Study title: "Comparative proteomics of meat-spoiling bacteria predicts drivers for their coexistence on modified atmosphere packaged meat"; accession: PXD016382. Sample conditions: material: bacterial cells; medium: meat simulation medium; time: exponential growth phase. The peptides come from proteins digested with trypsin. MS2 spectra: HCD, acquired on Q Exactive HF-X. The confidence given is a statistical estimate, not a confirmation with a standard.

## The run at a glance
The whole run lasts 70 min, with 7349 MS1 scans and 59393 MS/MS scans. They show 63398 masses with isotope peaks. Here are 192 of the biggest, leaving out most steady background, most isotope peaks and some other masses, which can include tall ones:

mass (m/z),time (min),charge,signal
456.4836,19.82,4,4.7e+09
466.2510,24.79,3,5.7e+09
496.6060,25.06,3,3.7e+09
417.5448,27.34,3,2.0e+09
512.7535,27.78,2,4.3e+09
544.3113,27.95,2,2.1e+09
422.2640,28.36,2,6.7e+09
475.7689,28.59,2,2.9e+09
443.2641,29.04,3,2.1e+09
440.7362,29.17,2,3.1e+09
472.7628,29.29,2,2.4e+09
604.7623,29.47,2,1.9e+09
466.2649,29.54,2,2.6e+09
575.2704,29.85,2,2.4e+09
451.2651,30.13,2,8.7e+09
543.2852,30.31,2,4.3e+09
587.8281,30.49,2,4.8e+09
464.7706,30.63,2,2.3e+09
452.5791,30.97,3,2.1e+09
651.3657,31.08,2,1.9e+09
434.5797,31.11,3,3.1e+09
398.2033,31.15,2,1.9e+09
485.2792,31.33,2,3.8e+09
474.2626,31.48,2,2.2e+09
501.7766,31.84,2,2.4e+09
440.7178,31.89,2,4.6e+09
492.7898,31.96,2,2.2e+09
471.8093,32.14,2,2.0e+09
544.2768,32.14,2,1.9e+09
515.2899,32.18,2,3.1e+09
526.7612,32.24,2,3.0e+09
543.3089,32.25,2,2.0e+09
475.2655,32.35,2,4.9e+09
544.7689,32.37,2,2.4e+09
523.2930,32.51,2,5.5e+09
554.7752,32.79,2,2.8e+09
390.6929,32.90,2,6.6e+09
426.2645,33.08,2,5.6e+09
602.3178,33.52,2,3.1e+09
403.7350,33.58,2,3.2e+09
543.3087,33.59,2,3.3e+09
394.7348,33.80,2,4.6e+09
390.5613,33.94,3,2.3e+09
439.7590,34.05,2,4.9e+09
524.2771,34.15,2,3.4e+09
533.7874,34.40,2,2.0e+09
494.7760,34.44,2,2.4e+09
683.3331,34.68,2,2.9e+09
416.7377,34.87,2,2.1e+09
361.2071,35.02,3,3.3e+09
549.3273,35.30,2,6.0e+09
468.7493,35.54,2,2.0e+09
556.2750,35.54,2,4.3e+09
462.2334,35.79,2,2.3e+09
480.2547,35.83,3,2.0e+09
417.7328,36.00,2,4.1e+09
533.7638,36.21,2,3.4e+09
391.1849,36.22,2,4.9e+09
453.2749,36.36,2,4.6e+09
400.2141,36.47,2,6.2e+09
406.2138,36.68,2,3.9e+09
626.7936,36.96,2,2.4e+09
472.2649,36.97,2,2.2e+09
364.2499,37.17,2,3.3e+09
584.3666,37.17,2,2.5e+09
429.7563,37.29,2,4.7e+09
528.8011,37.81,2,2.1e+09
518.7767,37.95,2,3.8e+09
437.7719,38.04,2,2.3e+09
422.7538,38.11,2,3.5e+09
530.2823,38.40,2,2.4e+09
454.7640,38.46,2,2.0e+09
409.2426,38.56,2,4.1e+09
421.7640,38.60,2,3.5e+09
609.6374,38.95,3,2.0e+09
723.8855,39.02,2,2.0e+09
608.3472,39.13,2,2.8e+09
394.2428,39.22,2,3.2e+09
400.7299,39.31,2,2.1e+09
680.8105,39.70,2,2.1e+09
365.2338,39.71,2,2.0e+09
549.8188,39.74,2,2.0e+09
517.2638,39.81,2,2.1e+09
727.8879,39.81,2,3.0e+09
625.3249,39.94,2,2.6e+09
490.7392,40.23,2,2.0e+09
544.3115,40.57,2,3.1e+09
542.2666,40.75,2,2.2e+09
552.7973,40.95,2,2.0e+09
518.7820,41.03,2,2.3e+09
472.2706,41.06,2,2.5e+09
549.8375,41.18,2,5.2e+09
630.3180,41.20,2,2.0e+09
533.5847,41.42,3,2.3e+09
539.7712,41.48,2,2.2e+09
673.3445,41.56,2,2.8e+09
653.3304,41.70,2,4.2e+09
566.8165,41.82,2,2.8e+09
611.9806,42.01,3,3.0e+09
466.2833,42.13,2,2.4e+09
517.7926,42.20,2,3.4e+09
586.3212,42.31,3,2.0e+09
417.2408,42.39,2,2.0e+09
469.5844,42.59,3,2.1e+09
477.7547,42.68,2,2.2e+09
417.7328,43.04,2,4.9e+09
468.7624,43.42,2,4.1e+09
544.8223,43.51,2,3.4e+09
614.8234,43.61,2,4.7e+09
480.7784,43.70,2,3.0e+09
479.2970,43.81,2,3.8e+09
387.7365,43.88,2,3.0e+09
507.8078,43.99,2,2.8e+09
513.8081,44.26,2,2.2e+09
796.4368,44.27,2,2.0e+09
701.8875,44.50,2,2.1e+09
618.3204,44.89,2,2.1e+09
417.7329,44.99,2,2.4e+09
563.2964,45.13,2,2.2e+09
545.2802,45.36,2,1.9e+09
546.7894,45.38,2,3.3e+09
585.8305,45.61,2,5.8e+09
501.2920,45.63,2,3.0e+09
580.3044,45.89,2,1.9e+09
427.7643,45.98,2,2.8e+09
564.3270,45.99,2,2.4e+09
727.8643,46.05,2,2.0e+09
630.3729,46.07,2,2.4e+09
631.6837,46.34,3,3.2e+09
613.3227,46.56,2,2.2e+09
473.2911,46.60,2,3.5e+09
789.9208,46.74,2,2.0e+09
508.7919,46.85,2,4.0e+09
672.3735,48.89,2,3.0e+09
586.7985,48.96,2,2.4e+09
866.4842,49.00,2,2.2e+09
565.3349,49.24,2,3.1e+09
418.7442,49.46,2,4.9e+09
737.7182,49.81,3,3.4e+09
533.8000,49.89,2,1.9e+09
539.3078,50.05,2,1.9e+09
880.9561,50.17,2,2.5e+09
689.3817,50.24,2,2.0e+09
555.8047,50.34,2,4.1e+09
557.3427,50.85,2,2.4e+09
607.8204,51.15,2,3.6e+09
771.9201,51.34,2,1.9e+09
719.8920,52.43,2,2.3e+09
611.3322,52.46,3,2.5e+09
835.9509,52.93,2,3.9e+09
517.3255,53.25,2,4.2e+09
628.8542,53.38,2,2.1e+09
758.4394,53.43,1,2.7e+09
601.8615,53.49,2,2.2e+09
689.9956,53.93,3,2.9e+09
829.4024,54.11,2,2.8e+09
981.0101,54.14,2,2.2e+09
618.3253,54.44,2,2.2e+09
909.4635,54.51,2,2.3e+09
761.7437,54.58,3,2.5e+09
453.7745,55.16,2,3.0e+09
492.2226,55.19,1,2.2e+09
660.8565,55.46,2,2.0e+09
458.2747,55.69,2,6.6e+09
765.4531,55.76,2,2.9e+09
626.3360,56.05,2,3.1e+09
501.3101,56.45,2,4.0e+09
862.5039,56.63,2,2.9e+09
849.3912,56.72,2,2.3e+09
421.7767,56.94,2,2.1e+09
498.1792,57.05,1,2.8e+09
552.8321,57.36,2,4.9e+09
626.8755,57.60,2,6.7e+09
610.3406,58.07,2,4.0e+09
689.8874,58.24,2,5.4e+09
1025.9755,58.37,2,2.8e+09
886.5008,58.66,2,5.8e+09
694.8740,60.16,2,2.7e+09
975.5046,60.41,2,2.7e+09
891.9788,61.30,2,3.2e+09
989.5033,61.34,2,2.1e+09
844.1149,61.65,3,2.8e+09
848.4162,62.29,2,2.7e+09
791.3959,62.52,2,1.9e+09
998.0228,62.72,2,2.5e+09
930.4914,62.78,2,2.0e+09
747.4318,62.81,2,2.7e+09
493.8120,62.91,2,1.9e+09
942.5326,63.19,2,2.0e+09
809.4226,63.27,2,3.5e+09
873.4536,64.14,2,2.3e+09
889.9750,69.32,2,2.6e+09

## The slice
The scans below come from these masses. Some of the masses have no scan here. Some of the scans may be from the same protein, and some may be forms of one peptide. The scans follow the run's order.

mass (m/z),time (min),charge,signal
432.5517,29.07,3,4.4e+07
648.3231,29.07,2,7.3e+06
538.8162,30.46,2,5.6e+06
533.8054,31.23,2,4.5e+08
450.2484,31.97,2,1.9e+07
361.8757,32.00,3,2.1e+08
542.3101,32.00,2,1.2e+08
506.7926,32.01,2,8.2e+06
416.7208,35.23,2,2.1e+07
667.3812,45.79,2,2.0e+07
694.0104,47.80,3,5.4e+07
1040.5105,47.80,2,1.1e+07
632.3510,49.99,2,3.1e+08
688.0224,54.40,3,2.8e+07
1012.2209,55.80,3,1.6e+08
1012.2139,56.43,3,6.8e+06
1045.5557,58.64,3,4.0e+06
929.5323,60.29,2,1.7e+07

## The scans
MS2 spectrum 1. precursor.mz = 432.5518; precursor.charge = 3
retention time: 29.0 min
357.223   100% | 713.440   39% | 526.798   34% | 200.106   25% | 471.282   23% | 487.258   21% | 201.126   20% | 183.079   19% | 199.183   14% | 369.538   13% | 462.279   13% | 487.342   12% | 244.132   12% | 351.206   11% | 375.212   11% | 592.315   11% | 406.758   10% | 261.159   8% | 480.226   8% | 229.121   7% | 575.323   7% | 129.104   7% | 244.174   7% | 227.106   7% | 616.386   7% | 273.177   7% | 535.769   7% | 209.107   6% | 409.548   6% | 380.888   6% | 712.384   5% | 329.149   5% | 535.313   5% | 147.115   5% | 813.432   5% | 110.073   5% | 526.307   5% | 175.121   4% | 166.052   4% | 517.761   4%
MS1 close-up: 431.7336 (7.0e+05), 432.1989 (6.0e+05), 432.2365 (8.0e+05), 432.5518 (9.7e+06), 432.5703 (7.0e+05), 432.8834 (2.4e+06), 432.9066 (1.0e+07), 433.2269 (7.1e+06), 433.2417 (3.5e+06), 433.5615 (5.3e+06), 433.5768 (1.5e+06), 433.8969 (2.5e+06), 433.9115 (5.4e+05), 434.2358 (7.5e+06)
Potential peptides: {"LNHDLTDPENK": "probable"}
Protein: Pseudouridine synthase (C122C_0678, A0A9Q3SY12)
Matched peaks:
357.223   100% [none] | 713.440   39% [none] | 526.798   34% [none] | 200.106   25% [none] | 471.282   23% [none] | 487.258   21% [y4] | 201.126   20% [none] | 183.079   19% [none] | 199.183   14% [none] | 369.538   13% [none] | 462.279   13% [none] | 487.342   12% [none] | 244.132   12% [y4++] | 351.206   11% [none] | 375.212   11% [none] | 592.315   11% [none] | 406.758   10% [none] | 261.159   8% [y2] | 480.226   8% [b4] | 229.121   7% [none] | 575.323   7% [none] | 129.104   7% [y1-H2O] | 244.174   7% [none] | 227.106   7% [none] | 616.386   7% [none] | 273.177   7% [none] | 535.769   7% [none] | 209.107   6% [none] | 409.548   6% [none] | 380.888   6% [none] | 712.384   5% [none] | 329.149   5% [none] | 535.313   5% [none] | 147.115   5% [y1] | 813.432   5% [none] | 110.073   5% [immonium H] | 526.307   5% [none] | 175.121   4% [none] | 166.052   4% [none] | 517.761   4% [none]

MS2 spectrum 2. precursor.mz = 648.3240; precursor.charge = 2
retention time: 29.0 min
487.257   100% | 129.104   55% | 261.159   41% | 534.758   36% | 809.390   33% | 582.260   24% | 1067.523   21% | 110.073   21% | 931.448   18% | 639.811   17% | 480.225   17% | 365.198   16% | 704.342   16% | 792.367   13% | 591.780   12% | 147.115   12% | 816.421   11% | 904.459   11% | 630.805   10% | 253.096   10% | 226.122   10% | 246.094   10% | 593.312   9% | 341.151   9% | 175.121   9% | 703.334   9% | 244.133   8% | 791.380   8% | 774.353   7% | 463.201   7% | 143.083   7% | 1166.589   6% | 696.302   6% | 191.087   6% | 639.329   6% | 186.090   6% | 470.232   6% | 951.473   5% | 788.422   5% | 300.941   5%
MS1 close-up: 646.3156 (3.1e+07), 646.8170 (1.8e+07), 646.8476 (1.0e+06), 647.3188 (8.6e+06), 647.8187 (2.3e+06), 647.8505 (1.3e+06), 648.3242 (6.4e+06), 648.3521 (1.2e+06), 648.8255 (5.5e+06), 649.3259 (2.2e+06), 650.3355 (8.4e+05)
The same neutral mass as scan 1, at another charge and at about the same time. The peaks in common include scan 1's b4, y1, y2 and y4.
Potential peptides: {"LNHDLTDPENK": "confident"}
Protein: Pseudouridine synthase (C122C_0678, A0A9Q3SY12)
Matched peaks:
487.257   100% [y4] | 129.104   55% [y1-H2O] | 261.159   41% [y2] | 534.758   36% [y9++] | 809.390   33% [b7] | 582.260   24% [none] | 1067.523   21% [none] | 110.073   21% [immonium H] | 931.448   18% [y8] | 639.811   17% [p-NH3++] | 480.225   17% [b4] | 365.198   16% [b3] | 704.342   16% [none] | 792.367   13% [b7-NH3] | 591.780   12% [y10++] | 147.115   12% [y1] | 816.421   11% [y7] | 904.459   11% [none] | 630.805   10% [none] | 253.096   10% [HD internal] | 226.122   10% [none] | 246.094   10% [none] | 593.312   9% [b5] | 341.151   9% [PEN internal] | 175.121   9% [none] | 703.334   9% [y6] | 244.133   8% [y2-NH3] | 791.380   8% [b7-H2O] | 774.353   7% [none] | 463.201   7% [b4-NH3] | 143.083   7% [none] | 1166.589   6% [none] | 696.302   6% [none] | 191.087   6% [none] | 639.329   6% [none] | 186.090   6% [none] | 470.232   6% [y4-NH3] | 951.473   5% [none] | 788.422   5% [none] | 300.941   5% [none]
Probably mixed in: KVYSLSGGEAQR (2+), giving 175.121: y1; 704.342: y7; 904.459: y9; 1067.523: y10; 1166.589: y11

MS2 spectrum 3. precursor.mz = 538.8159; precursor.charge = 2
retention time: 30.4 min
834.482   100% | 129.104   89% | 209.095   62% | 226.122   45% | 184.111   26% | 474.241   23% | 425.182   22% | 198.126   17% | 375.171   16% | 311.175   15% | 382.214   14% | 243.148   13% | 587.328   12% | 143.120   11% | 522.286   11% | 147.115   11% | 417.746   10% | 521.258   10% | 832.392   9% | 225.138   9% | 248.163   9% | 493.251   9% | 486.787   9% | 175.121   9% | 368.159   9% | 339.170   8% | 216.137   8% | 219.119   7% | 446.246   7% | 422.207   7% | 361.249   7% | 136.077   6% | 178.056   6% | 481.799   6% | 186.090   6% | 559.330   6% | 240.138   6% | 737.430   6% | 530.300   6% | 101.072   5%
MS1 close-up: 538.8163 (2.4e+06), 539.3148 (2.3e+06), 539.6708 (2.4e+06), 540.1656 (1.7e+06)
Potential peptides: {"NKPYNVLTK": "confident"}
Protein: Pseudouridine synthase (C122C_0678, A0A9Q3SY12)
Matched peaks:
834.482   100% [y7] | 129.104   89% [y1-H2O] | 209.095   62% [none] | 226.122   45% [b2-NH3] | 184.111   26% [none] | 474.241   23% [PYNV internal] | 425.182   22% [none] | 198.126   17% [none] | 375.171   16% [PYN internal] | 311.175   15% [none] | 382.214   14% [none] | 243.148   13% [b2] | 587.328   12% [PYNVL internal] | 143.120   11% [none] | 522.286   11% [none] | 147.115   11% [y1] | 417.746   10% [y7++] | 521.258   10% [none] | 832.392   9% [none] | 225.138   9% [b2-H2O] | 248.163   9% [y2] | 493.251   9% [none] | 486.787   9% [none] | 175.121   9% [none] | 368.159   9% [none] | 339.170   8% [none] | 216.137   8% [none] | 219.119   7% [none] | 446.246   7% [none] | 422.207   7% [none] | 361.249   7% [y3] | 136.077   6% [immonium Y] | 178.056   6% [none] | 481.799   6% [y8++] | 186.090   6% [none] | 559.330   6% [none] | 240.138   6% [none] | 737.430   6% [y6] | 530.300   6% [p-NH3++] | 101.072   5% [none]

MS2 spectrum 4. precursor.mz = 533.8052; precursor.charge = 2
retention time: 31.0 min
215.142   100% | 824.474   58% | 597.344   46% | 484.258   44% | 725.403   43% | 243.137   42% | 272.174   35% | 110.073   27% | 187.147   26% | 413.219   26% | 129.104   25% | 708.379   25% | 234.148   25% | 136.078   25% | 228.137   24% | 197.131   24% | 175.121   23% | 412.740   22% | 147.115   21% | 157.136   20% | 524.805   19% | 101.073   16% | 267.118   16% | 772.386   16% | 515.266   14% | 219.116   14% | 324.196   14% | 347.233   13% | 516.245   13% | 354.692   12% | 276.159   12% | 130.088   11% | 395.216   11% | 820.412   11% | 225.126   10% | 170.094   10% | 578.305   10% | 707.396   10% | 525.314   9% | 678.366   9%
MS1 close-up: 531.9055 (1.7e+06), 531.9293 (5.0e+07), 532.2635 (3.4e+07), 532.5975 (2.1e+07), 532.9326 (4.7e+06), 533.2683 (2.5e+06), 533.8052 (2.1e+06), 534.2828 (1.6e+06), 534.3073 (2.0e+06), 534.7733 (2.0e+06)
Potential peptides: {"EIVQIAHEK": "confident"}
Protein: Fructose-bisphosphate aldolase class II (C122C_1610, A0ABM9V7V5)
Matched peaks:
215.142   100% [a2] | 824.474   58% [y7] | 597.344   46% [y5] | 484.258   44% [y4] | 725.403   43% [y6] | 243.137   42% [b2] | 272.174   35% [none] | 110.073   27% [immonium H] | 187.147   26% [none] | 413.219   26% [y3] | 129.104   25% [y1-H2O] | 708.379   25% [y6-NH3] | 234.148   25% [none] | 136.078   25% [none] | 228.137   24% [VQ internal] | 197.131   24% [none] | 175.121   23% [none] | 412.740   22% [y7++] | 147.115   21% [y1] | 157.136   20% [none] | 524.805   19% [p-H2O++] | 101.073   16% [immonium Q] | 267.118   16% [none] | 772.386   16% [none] | 515.266   14% [none] | 219.116   14% [none] | 324.196   14% [b3-H2O] | 347.233   13% [none] | 516.245   13% [none] | 354.692   12% [y6-NH3++] | 276.159   12% [y2] | 130.088   11% [y1-NH3] | 395.216   11% [none] | 820.412   11% [none] | 225.126   10% [b2-H2O] | 170.094   10% [none] | 578.305   10% [none] | 707.396   10% [y6-H2O] | 525.314   9% [none] | 678.366   9% [none]

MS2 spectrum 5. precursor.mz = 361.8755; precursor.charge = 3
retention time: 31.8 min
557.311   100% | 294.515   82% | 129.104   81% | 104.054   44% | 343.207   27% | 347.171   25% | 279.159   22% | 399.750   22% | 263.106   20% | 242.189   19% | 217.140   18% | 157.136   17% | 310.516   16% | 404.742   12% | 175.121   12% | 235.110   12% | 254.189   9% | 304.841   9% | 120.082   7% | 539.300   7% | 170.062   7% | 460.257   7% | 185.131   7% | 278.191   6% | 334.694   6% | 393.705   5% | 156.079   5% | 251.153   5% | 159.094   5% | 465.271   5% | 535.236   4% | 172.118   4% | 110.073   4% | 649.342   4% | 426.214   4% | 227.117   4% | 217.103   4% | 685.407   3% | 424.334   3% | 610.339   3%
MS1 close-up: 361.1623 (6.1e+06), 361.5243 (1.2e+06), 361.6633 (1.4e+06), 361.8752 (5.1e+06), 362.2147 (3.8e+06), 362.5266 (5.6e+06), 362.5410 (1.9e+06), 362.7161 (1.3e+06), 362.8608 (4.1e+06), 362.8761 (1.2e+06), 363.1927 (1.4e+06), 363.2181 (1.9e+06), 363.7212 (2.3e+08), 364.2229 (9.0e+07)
Potential peptides: {"AILHMAATQK": "probable"}
Protein: Fructose-bisphosphate aldolase class II (C122C_1610, A0ABM9V7V5)
Matched peaks:
557.311   100% [none] | 294.515   82% [none] | 129.104   81% [y1-H2O] | 104.054   44% [immonium M] | 343.207   27% [none] | 347.171   25% [none] | 279.159   22% [none] | 399.750   22% [none] | 263.106   20% [none] | 242.189   19% [none] | 217.140   18% [none] | 157.136   17% [a2] | 310.516   16% [none] | 404.742   12% [none] | 175.121   12% [none] | 235.110   12% [none] | 254.189   9% [none] | 304.841   9% [none] | 120.082   7% [none] | 539.300   7% [none] | 170.062   7% [none] | 460.257   7% [none] | 185.131   7% [b2] | 278.191   6% [none] | 334.694   6% [none] | 393.705   5% [y7++] | 156.079   5% [none] | 251.153   5% [none] | 159.094   5% [none] | 465.271   5% [none] | 535.236   4% [none] | 172.118   4% [none] | 110.073   4% [immonium H] | 649.342   4% [y6] | 426.214   4% [none] | 227.117   4% [none] | 217.103   4% [none] | 685.407   3% [none] | 424.334   3% [none] | 610.339   3% [none]

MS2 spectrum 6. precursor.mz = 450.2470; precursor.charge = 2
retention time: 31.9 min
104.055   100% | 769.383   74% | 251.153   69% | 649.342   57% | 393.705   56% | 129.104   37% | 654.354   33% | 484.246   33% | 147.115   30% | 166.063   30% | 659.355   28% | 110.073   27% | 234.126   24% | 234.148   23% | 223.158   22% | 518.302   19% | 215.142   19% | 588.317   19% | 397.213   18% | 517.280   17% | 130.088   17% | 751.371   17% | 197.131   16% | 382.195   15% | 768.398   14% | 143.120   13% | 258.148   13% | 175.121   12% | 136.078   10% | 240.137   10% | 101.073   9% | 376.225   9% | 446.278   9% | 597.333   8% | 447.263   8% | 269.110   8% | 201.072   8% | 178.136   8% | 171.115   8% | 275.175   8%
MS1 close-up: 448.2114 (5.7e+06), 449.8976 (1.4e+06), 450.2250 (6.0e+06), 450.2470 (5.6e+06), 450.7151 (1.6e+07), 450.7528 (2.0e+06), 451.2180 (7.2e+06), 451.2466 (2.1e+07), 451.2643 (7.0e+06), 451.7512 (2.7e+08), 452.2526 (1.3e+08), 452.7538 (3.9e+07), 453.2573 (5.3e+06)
Potential peptides: {"LHMAATQK": "confident"}
Protein: Fructose-bisphosphate aldolase class II (C122C_1610, A0ABM9V7V5)
Matched peaks:
104.055   100% [immonium M] | 769.383   74% [y7-NH3] | 251.153   69% [b2] | 649.342   57% [y6] | 393.705   56% [y7++] | 129.104   37% [y1-H2O] | 654.354   33% [none] | 484.246   33% [none] | 147.115   30% [y1] | 166.063   30% [none] | 659.355   28% [none] | 110.073   27% [immonium H] | 234.126   24% [none] | 234.148   23% [none] | 223.158   22% [a2] | 518.302   19% [y5] | 215.142   19% [none] | 588.317   19% [none] | 397.213   18% [none] | 517.280   17% [none] | 130.088   17% [y1-NH3] | 751.371   17% [none] | 197.131   16% [none] | 382.195   15% [b3] | 768.398   14% [y7-H2O] | 143.120   13% [none] | 258.148   13% [y2-NH3] | 175.121   12% [none] | 136.078   10% [none] | 240.137   10% [none] | 101.073   9% [immonium Q] | 376.225   9% [y3] | 446.278   9% [none] | 597.333   8% [none] | 447.263   8% [y4] | 269.110   8% [HM internal] | 201.072   8% [none] | 178.136   8% [none] | 171.115   8% [none] | 275.175   8% [y2]

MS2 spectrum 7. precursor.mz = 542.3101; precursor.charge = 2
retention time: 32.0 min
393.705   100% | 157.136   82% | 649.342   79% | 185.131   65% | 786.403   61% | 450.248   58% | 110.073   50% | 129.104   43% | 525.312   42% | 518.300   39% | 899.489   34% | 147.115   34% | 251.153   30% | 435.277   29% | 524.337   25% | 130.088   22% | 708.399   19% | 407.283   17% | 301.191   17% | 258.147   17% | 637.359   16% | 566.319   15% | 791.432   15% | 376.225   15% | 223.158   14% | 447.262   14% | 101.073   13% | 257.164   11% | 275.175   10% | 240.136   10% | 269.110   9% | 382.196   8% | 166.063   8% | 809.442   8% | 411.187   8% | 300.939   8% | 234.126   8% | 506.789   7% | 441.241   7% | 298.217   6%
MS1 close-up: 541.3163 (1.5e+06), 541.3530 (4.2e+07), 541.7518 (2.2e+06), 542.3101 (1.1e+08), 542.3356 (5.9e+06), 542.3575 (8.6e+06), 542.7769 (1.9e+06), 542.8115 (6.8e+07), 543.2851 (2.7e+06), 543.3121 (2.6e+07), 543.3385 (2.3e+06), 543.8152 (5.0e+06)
Same neutral mass as scan 5, in a different charge state and at about the same time. The peaks in common include that scan's b2, y6 and y7++.
Potential peptides: {"AILHMAATQK": "confident"}
Protein: Fructose-bisphosphate aldolase class II (C122C_1610, A0ABM9V7V5)
Matched peaks:
393.705   100% [y7++] | 157.136   82% [a2] | 649.342   79% [y6] | 185.131   65% [b2] | 786.403   61% [y7] | 450.248   58% [y8++] | 110.073   50% [immonium H] | 129.104   43% [y1-H2O] | 525.312   42% [none] | 518.300   39% [y5] | 899.489   34% [y8] | 147.115   34% [y1] | 251.153   30% [LH internal] | 435.277   29% [b4] | 524.337   25% [none] | 130.088   22% [y1-NH3] | 708.399   19% [b7] | 407.283   17% [a4] | 301.191   17% [none] | 258.147   17% [y2-NH3] | 637.359   16% [b6] | 566.319   15% [b5] | 791.432   15% [b8-H2O] | 376.225   15% [y3] | 223.158   14% [LH-CO internal] | 447.262   14% [y4] | 101.073   13% [immonium Q] | 257.164   11% [y2-H2O] | 275.175   10% [y2] | 240.136   10% [none] | 269.110   9% [HM internal] | 382.196   8% [LHM internal] | 166.063   8% [none] | 809.442   8% [b8] | 411.187   8% [HMAA internal] | 300.939   8% [none] | 234.126   8% [none] | 506.789   7% [y9++] | 441.241   7% [y8-H2O++] | 298.217   6% [b3]

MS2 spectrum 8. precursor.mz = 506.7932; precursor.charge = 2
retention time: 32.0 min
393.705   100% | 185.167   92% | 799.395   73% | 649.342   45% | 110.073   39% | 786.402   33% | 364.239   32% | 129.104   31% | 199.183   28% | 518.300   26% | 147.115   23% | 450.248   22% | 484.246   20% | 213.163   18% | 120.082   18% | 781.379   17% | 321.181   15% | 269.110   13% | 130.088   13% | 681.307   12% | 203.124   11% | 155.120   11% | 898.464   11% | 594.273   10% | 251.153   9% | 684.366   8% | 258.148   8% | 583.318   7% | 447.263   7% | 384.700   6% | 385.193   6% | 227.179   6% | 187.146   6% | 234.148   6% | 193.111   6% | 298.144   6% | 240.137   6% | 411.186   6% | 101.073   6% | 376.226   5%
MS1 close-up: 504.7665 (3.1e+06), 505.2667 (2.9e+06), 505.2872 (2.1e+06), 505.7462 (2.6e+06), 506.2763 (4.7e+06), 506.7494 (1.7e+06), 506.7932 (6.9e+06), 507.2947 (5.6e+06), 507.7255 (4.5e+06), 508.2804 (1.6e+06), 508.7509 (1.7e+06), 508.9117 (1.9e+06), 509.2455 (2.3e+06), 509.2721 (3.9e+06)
Relative to scan 7, this peptide measures about 71.03 Da lighter. The two peak together, so the shorter may have broken off the longer in the ion source. Shared peaks include that scan's y1, y3, y4, y5, y6, y7, y7++ and y8++. Moved by the same mass: scan 7's b3 to 227.179 (b2 here), b4 to 364.239 (b3 here).
Potential peptides: {"ILHMAATQK": "confident"}
Protein: Fructose-bisphosphate aldolase class II (C122C_1610, A0ABM9V7V5)
Matched peaks:
393.705   100% [y7++] | 185.167   92% [none] | 799.395   73% [none] | 649.342   45% [y6] | 110.073   39% [immonium H] | 786.402   33% [y7] | 364.239   32% [b3] | 129.104   31% [y1-H2O] | 199.183   28% [a2] | 518.300   26% [y5] | 147.115   23% [y1] | 450.248   22% [y8++] | 484.246   20% [none] | 213.163   18% [none] | 120.082   18% [none] | 781.379   17% [none] | 321.181   15% [none] | 269.110   13% [HM internal] | 130.088   13% [y1-NH3] | 681.307   12% [none] | 203.124   11% [none] | 155.120   11% [none] | 898.464   11% [none] | 594.273   10% [none] | 251.153   9% [LH internal] | 684.366   8% [none] | 258.148   8% [y2-NH3] | 583.318   7% [none] | 447.263   7% [y4] | 384.700   6% [y7-H2O++] | 385.193   6% [y7-NH3++] | 227.179   6% [b2] | 187.146   6% [none] | 234.148   6% [none] | 193.111   6% [none] | 298.144   6% [none] | 240.137   6% [none] | 411.186   6% [HMAA internal] | 101.073   6% [immonium Q] | 376.226   5% [y3]

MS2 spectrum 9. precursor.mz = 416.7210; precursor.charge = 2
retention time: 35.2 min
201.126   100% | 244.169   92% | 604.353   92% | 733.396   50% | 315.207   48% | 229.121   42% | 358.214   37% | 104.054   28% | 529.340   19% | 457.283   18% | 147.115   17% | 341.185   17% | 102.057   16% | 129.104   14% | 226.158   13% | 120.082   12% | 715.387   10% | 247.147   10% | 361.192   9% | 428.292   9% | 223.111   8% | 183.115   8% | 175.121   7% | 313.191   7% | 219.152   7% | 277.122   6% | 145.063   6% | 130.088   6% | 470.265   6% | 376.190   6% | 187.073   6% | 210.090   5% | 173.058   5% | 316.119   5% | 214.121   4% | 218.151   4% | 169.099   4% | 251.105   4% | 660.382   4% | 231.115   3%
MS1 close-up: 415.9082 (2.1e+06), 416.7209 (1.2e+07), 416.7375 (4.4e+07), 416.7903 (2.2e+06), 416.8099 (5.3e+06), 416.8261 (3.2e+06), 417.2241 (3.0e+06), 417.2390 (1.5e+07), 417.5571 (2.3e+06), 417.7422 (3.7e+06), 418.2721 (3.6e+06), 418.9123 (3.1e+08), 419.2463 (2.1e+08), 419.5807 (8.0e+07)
Potential peptides: {"DGMTLPAK": "confident"}
Protein: Pseudouridine synthase (C122C_0678, A0A9Q3SY12)
Matched peaks:
201.126   100% [y2-NH3] | 244.169   92% [none] | 604.353   92% [none] | 733.396   50% [none] | 315.207   48% [y3] | 229.121   42% [none] | 358.214   37% [none] | 104.054   28% [immonium M] | 529.340   19% [y5] | 457.283   18% [none] | 147.115   17% [y1] | 341.185   17% [none] | 102.057   16% [none] | 129.104   14% [y1-H2O] | 226.158   13% [none] | 120.082   12% [none] | 715.387   10% [none] | 247.147   10% [none] | 361.192   9% [none] | 428.292   9% [y4] | 223.111   8% [none] | 183.115   8% [none] | 175.121   7% [none] | 313.191   7% [none] | 219.152   7% [none] | 277.122   6% [none] | 145.063   6% [a2] | 130.088   6% [y1-NH3] | 470.265   6% [none] | 376.190   6% [none] | 187.073   6% [none] | 210.090   5% [none] | 173.058   5% [b2] | 316.119   5% [none] | 214.121   4% [none] | 218.151   4% [y2] | 169.099   4% [none] | 251.105   4% [none] | 660.382   4% [y6] | 231.115   3% [none]
Probably mixed in: VEFVNPK (2+), giving 229.121: b2; 244.169: y2; 358.214: y3; 376.190: b3; 457.283: y4; 604.353: y5; 733.396: y6

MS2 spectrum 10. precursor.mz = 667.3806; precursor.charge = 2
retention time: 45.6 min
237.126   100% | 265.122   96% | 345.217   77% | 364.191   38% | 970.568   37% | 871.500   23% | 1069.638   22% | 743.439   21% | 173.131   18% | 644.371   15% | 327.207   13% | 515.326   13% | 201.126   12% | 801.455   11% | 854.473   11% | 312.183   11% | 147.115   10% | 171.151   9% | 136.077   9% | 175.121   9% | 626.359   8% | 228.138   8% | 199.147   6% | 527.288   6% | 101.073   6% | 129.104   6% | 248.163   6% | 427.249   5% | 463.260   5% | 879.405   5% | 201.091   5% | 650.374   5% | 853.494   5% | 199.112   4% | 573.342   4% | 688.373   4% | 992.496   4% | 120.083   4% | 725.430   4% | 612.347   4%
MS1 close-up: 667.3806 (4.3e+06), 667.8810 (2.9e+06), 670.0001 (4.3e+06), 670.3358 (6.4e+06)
Potential peptides: {"TYVVQVEGIPTK": "confident"}
Protein: Pseudouridine synthase (C122C_0678, A0A9Q3SY12)
Matched peaks:
237.126   100% [a2] | 265.122   96% [b2] | 345.217   77% [y3] | 364.191   38% [b3] | 970.568   37% [y9] | 871.500   23% [y8] | 1069.638   22% [y10] | 743.439   21% [y7] | 173.131   18% [none] | 644.371   15% [y6] | 327.207   13% [y3-H2O] | 515.326   13% [y5] | 201.126   12% [none] | 801.455   11% [none] | 854.473   11% [y8-NH3] | 312.183   11% [none] | 147.115   10% [y1] | 171.151   9% [VV-CO internal] | 136.077   9% [immonium Y] | 175.121   9% [none] | 626.359   8% [y6-H2O] | 228.138   8% [VQ internal] | 199.147   6% [VV internal] | 527.288   6% [none] | 101.073   6% [immonium Q] | 129.104   6% [y1-H2O] | 248.163   6% [y2] | 427.249   5% [y8-H2O++] | 463.260   5% [b4] | 879.405   5% [none] | 201.091   5% [none] | 650.374   5% [none] | 853.494   5% [y8-H2O] | 199.112   4% [PT internal] | 573.342   4% [none] | 688.373   4% [none] | 992.496   4% [none] | 120.083   4% [none] | 725.430   4% [y7-H2O] | 612.347   4% [none]

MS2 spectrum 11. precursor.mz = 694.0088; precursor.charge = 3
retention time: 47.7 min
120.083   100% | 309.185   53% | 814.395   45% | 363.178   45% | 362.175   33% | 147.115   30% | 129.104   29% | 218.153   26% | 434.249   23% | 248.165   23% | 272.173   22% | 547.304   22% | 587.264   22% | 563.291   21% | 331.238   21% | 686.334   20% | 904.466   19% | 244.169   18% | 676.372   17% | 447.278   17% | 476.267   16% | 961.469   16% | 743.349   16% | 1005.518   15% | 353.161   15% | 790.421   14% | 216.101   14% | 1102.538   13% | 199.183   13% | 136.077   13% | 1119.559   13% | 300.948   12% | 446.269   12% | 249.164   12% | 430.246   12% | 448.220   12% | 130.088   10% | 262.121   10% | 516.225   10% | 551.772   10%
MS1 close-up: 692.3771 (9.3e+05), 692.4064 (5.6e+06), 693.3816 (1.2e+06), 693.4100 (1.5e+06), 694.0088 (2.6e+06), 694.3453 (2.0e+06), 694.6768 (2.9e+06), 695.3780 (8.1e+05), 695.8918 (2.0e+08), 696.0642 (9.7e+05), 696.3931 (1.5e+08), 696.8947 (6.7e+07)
Potential peptides: {"TNHYAVGAFNTNNLEWTK": "confident"}
Protein: Fructose-bisphosphate aldolase class II (C122C_1610, A0ABM9V7V5)
Matched peaks:
120.083   100% [immonium F] | 309.185   53% [none] | 814.395   45% [b8] | 363.178   45% [b7-H2O++] | 362.175   33% [none] | 147.115   30% [y1] | 129.104   29% [y1-H2O] | 218.153   26% [none] | 434.249   23% [y3] | 248.165   23% [y2] | 272.173   22% [none] | 547.304   22% [none] | 587.264   22% [b5] | 563.291   21% [y4] | 331.238   21% [none] | 686.334   20% [b6] | 904.466   19% [y7] | 244.169   18% [none] | 676.372   17% [y5] | 447.278   17% [none] | 476.267   16% [none] | 961.469   16% [b9] | 743.349   16% [b7] | 1005.518   15% [y8] | 353.161   15% [b3] | 790.421   14% [y6] | 216.101   14% [b2] | 1102.538   13% [y9-NH3] | 199.183   13% [none] | 136.077   13% [immonium Y] | 1119.559   13% [y9] | 300.948   12% [none] | 446.269   12% [none] | 249.164   12% [none] | 430.246   12% [none] | 448.220   12% [none] | 130.088   10% [y1-NH3] | 262.121   10% [FN internal] | 516.225   10% [b4] | 551.772   10% [y9-NH3++]

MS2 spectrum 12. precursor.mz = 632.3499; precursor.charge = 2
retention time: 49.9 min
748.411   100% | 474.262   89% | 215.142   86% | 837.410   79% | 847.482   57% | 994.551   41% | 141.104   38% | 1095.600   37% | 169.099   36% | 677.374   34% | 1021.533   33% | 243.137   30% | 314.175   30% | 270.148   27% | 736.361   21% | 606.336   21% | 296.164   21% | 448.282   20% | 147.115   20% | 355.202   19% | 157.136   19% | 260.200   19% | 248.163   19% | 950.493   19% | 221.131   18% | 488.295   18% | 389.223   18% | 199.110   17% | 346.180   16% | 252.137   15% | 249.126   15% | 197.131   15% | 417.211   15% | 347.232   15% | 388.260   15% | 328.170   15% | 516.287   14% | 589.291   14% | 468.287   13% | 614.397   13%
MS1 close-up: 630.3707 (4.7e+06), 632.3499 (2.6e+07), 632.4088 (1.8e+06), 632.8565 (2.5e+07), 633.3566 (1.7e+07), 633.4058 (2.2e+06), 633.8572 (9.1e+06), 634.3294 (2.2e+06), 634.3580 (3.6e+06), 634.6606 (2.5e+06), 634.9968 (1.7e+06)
Potential peptides: {"APTFVAASMGAIK": "confident"}
Protein: Fructose-bisphosphate aldolase class II (C122C_1610, A0ABM9V7V5)
Matched peaks:
748.411   100% [y8] | 474.262   89% [none] | 215.142   86% [none] | 837.410   79% [none] | 847.482   57% [y9] | 994.551   41% [y10] | 141.104   38% [a2] | 1095.600   37% [y11] | 169.099   36% [b2] | 677.374   34% [y7] | 1021.533   33% [none] | 243.137   30% [none] | 314.175   30% [none] | 270.148   27% [b3] | 736.361   21% [none] | 606.336   21% [y6] | 296.164   21% [none] | 448.282   20% [none] | 147.115   20% [y1] | 355.202   19% [none] | 157.136   19% [none] | 260.200   19% [y2] | 248.163   19% [none] | 950.493   19% [none] | 221.131   18% [TF-CO internal] | 488.295   18% [a5] | 389.223   18% [FVAA internal] | 199.110   17% [PT internal] | 346.180   16% [PTF internal] | 252.137   15% [b3-H2O] | 249.126   15% [TF internal] | 197.131   15% [none] | 417.211   15% [none] | 347.232   15% [none] | 388.260   15% [y4] | 328.170   15% [PTF-H2O internal] | 516.287   14% [b5] | 589.291   14% [none] | 468.287   13% [none] | 614.397   13% [none]

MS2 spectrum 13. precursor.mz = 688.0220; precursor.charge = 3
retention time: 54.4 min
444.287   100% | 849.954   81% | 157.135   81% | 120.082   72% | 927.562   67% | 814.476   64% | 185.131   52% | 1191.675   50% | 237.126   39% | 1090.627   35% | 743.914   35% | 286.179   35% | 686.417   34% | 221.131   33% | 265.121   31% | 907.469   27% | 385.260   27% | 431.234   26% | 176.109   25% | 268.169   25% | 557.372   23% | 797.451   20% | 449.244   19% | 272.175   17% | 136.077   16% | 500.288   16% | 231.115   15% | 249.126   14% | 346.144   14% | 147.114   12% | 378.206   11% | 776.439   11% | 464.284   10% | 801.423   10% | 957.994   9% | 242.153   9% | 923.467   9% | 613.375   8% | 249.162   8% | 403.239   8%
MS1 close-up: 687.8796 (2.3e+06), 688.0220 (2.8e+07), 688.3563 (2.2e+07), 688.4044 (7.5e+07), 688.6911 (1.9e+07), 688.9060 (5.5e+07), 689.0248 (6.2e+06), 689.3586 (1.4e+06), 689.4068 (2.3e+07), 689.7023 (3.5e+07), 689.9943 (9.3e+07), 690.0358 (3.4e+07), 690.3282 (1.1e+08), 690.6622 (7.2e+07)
Potential peptides: {"FTDPDGRPTLADYIDIPR": "confident"}
Protein: Pseudouridine synthase (C122C_0678, A0A9Q3SY12)
Matched peaks:
444.287   100% [none] | 849.954   81% [y15++] | 157.135   81% [none] | 120.082   72% [immonium F] | 927.562   67% [none] | 814.476   64% [none] | 185.131   52% [none] | 1191.675   50% [none] | 237.126   39% [none] | 1090.627   35% [none] | 743.914   35% [y13++] | 286.179   35% [TLA internal] | 686.417   34% [none] | 221.131   33% [a2] | 265.121   31% [none] | 907.469   27% [y16++] | 385.260   27% [y3] | 431.234   26% [none] | 176.109   25% [none] | 268.169   25% [TLA-H2O internal] | 557.372   23% [none] | 797.451   20% [none] | 449.244   19% [none] | 272.175   17% [y2] | 136.077   16% [immonium Y] | 500.288   16% [y4] | 231.115   15% [b2-H2O] | 249.126   14% [b2] | 346.144   14% [b3-H2O] | 147.114   12% [none] | 378.206   11% [none] | 776.439   11% [y6] | 464.284   10% [none] | 801.423   10% [y14++] | 957.994   9% [y17++] | 242.153   9% [none] | 923.467   9% [none] | 613.375   8% [y5] | 249.162   8% [none] | 403.239   8% [none]

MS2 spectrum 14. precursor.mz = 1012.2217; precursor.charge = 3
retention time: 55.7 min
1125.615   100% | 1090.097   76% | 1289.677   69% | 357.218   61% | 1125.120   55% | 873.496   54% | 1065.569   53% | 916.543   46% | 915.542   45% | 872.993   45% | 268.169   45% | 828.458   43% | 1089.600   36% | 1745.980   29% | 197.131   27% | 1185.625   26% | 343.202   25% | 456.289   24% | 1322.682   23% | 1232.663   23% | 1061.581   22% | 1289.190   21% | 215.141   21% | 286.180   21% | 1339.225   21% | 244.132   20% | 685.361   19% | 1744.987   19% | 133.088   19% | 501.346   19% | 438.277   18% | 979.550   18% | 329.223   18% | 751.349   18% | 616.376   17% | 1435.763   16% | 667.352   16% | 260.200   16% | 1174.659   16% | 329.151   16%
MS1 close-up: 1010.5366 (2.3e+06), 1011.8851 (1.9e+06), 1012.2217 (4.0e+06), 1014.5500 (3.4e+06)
Potential peptides: {"LTTAVNDAAGYNVPIVLHGGSGVPDDQILK": "likely", "LTATVNDAAGYNVPIVLHGGSGVPDDQILK": "unlikely"}
Protein: a variant or close relative of Fructose-bisphosphate aldolase class II (C122C_1610, A0ABM9V7V5), if the peptide is right
Matched peaks for the first candidate:
1125.615   100% [y22++ 13C] | 1090.097   76% [y21++ 13C] | 1289.677   69% [none] | 357.218   61% [none] | 1125.120   55% [y22++] | 873.496   54% [y17++ 13C] | 1065.569   53% [none] | 916.543   46% [none] | 915.542   45% [none] | 872.993   45% [y17++] | 268.169   45% [none] | 828.458   43% [y7] | 1089.600   36% [y21++] | 1745.980   29% [y17 13C] | 197.131   27% [b2-H2O] | 1185.625   26% [y12] | 343.202   25% [none] | 456.289   24% [none] | 1322.682   23% [y13] | 1232.663   23% [none] | 1061.581   22% [none] | 1289.190   21% [none] | 215.141   21% [b2] | 286.180   21% [none] | 1339.225   21% [none] | 244.132   20% [SGV internal] | 685.361   19% [none] | 1744.987   19% [y17] | 133.088   19% [none] | 501.346   19% [y4] | 438.277   18% [none] | 979.550   18% [y19++] | 329.223   18% [none] | 751.349   18% [none] | 616.376   17% [y5] | 1435.763   16% [y14] | 667.352   16% [none] | 260.200   16% [y2] | 1174.659   16% [none] | 329.151   16% [VND internal]

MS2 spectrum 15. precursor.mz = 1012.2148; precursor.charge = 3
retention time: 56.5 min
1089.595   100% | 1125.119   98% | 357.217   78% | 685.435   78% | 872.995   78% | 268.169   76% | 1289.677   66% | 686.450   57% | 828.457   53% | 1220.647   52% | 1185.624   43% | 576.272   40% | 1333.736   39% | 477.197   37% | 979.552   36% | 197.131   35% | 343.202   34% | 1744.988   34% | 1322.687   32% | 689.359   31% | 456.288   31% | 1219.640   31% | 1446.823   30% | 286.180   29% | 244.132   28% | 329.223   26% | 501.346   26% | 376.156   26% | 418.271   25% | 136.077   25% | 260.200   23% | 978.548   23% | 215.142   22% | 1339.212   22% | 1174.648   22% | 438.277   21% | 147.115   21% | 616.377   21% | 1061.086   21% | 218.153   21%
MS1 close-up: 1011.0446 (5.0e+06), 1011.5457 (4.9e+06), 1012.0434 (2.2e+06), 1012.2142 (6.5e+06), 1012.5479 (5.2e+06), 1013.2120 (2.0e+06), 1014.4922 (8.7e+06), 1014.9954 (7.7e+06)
Potential peptides: {"LTTAVNDAAGYNVPIVLHGGSGVPDDQILK": "likely", "LTATVNDAAGYNVPIVLHGGSGVPDDQILK": "unlikely"}
Protein: a variant or close relative of Fructose-bisphosphate aldolase class II (C122C_1610, A0ABM9V7V5), if the peptide is right
Matched peaks for the first candidate:
1089.595   100% [y21++] | 1125.119   98% [y22++] | 357.217   78% [none] | 685.435   78% [none] | 872.995   78% [y17++] | 268.169   76% [none] | 1289.677   66% [none] | 686.450   57% [none] | 828.457   53% [y7] | 1220.647   52% [none] | 1185.624   43% [y12] | 576.272   40% [none] | 1333.736   39% [none] | 477.197   37% [none] | 979.552   36% [y19++] | 197.131   35% [b2-H2O] | 343.202   34% [none] | 1744.988   34% [y17] | 1322.687   32% [y13] | 689.359   31% [none] | 456.288   31% [none] | 1219.640   31% [none] | 1446.823   30% [none] | 286.180   29% [none] | 244.132   28% [SGV internal] | 329.223   26% [none] | 501.346   26% [y4] | 376.156   26% [none] | 418.271   25% [none] | 136.077   25% [immonium Y] | 260.200   23% [y2] | 978.548   23% [none] | 215.142   22% [b2] | 1339.212   22% [none] | 1174.648   22% [none] | 438.277   21% [none] | 147.115   21% [y1] | 616.377   21% [y5] | 1061.086   21% [y20++] | 218.153   21% [none]
Probably mixed in: TPYDVLLNQYEPGLTVAK (2+), giving 218.153: y2; 418.271: y4; 576.272: b5; 685.435: y7; 689.359: b6; 1219.640: y11

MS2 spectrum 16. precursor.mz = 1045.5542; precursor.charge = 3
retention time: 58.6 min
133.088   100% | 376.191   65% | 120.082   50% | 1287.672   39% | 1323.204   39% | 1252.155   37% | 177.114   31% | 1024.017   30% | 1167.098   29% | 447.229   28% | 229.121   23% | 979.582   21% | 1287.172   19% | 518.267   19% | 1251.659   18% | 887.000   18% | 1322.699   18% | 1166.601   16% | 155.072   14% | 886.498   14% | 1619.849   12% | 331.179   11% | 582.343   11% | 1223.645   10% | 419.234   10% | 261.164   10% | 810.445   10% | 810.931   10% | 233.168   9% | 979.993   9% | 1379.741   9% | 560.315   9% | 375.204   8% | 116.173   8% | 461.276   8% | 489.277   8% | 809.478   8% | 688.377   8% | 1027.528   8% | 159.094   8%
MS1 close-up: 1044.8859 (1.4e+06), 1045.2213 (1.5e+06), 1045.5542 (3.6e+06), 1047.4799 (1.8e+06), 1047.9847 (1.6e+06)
Potential peptides: {"IDFLAAGIGNIHGAYPDNWQGLNLGHLQK as its M+2 isotope": "probable"}
Protein: Fructose-bisphosphate aldolase class II (C122C_1610, A0ABM9V7V5)
Matched peaks:
133.088   100% [none] | 376.191   65% [b3] | 120.082   50% [immonium F] | 1287.672   39% [y24++ 13C] | 1323.204   39% [y25++ 13C] | 1252.155   37% [y23++ 13C] | 177.114   31% [none] | 1024.017   30% [none] | 1167.098   29% [y21++ 13C] | 447.229   28% [DFLA internal] | 229.121   23% [b2] | 979.582   21% [y9] | 1287.172   19% [y24++] | 518.267   19% [none] | 1251.659   18% [y23++] | 887.000   18% [none] | 1322.699   18% [y25++] | 1166.601   16% [y21++] | 155.072   14% [none] | 886.498   14% [none] | 1619.849   12% [y14] | 331.179   11% [none] | 582.343   11% [y5] | 1223.645   10% [none] | 419.234   10% [none] | 261.164   10% [none] | 810.445   10% [none] | 810.931   10% [none] | 233.168   9% [none] | 979.993   9% [none] | 1379.741   9% [none] | 560.315   9% [b5] | 375.204   8% [none] | 116.173   8% [none] | 461.276   8% [none] | 489.277   8% [b4] | 809.478   8% [y7] | 688.377   8% [b7] | 1027.528   8% [none] | 159.094   8% [immonium W]

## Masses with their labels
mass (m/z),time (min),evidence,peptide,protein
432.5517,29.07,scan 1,LNHDLTDPENK,Pseudouridine synthase (A0A9Q3SY12)
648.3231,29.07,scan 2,LNHDLTDPENK,Pseudouridine synthase (A0A9Q3SY12)
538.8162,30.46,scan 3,NKPYNVLTK,Pseudouridine synthase (A0A9Q3SY12)
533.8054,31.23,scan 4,EIVQIAHEK,Fructose-bisphosphate aldolase class II (A0ABM9V7V5)
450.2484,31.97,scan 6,LHMAATQK,Fructose-bisphosphate aldolase class II (A0ABM9V7V5)
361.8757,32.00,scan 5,AILHMAATQK,Fructose-bisphosphate aldolase class II (A0ABM9V7V5)
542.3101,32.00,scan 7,AILHMAATQK,Fructose-bisphosphate aldolase class II (A0ABM9V7V5)
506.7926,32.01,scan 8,ILHMAATQK,Fructose-bisphosphate aldolase class II (A0ABM9V7V5)
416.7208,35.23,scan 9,DGMTLPAK,Pseudouridine synthase (A0A9Q3SY12)
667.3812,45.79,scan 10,TYVVQVEGIPTK,Pseudouridine synthase (A0A9Q3SY12)
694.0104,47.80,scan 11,TNHYAVGAFNTNNLEWTK,Fructose-bisphosphate aldolase class II (A0ABM9V7V5)
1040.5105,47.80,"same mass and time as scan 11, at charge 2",TNHYAVGAFNTNNLEWTK,Fructose-bisphosphate aldolase class II (A0ABM9V7V5)
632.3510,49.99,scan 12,APTFVAASMGAIK,Fructose-bisphosphate aldolase class II (A0ABM9V7V5)
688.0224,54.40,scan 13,FTDPDGRPTLADYIDIPR,Pseudouridine synthase (A0A9Q3SY12)
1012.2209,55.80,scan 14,LTTAVNDAAGYNVPIVLHGGSGVPDDQILK (uncertain),"a variant or close relative of Fructose-bisphosphate aldolase class II (A0ABM9V7V5), if the peptide is right"
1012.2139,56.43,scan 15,LTTAVNDAAGYNVPIVLHGGSGVPDDQILK (uncertain),"a variant or close relative of Fructose-bisphosphate aldolase class II (A0ABM9V7V5), if the peptide is right"
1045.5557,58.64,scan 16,IDFLAAGIGNIHGAYPDNWQGLNLGHLQK as its M+2 isotope,Fructose-bisphosphate aldolase class II (A0ABM9V7V5)
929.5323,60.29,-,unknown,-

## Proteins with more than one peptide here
- Scans 1, 2, 3, 9, 10 and 13: 5 peptides of Pseudouridine synthase (C122C_0678, A0A9Q3SY12). These scans cover residues 6-32, 55-65, 69-80 and 94-101 of its 177 residues.
- Scans 4, 5, 6, 7, 8, 11, 12 and 16: 7 peptides of Fructose-bisphosphate aldolase class II (C122C_1610, A0ABM9V7V5). These scans cover residues 15-55, 121-129 and 167-195 of its 295 residues. Scans 14 and 15 may belong here too.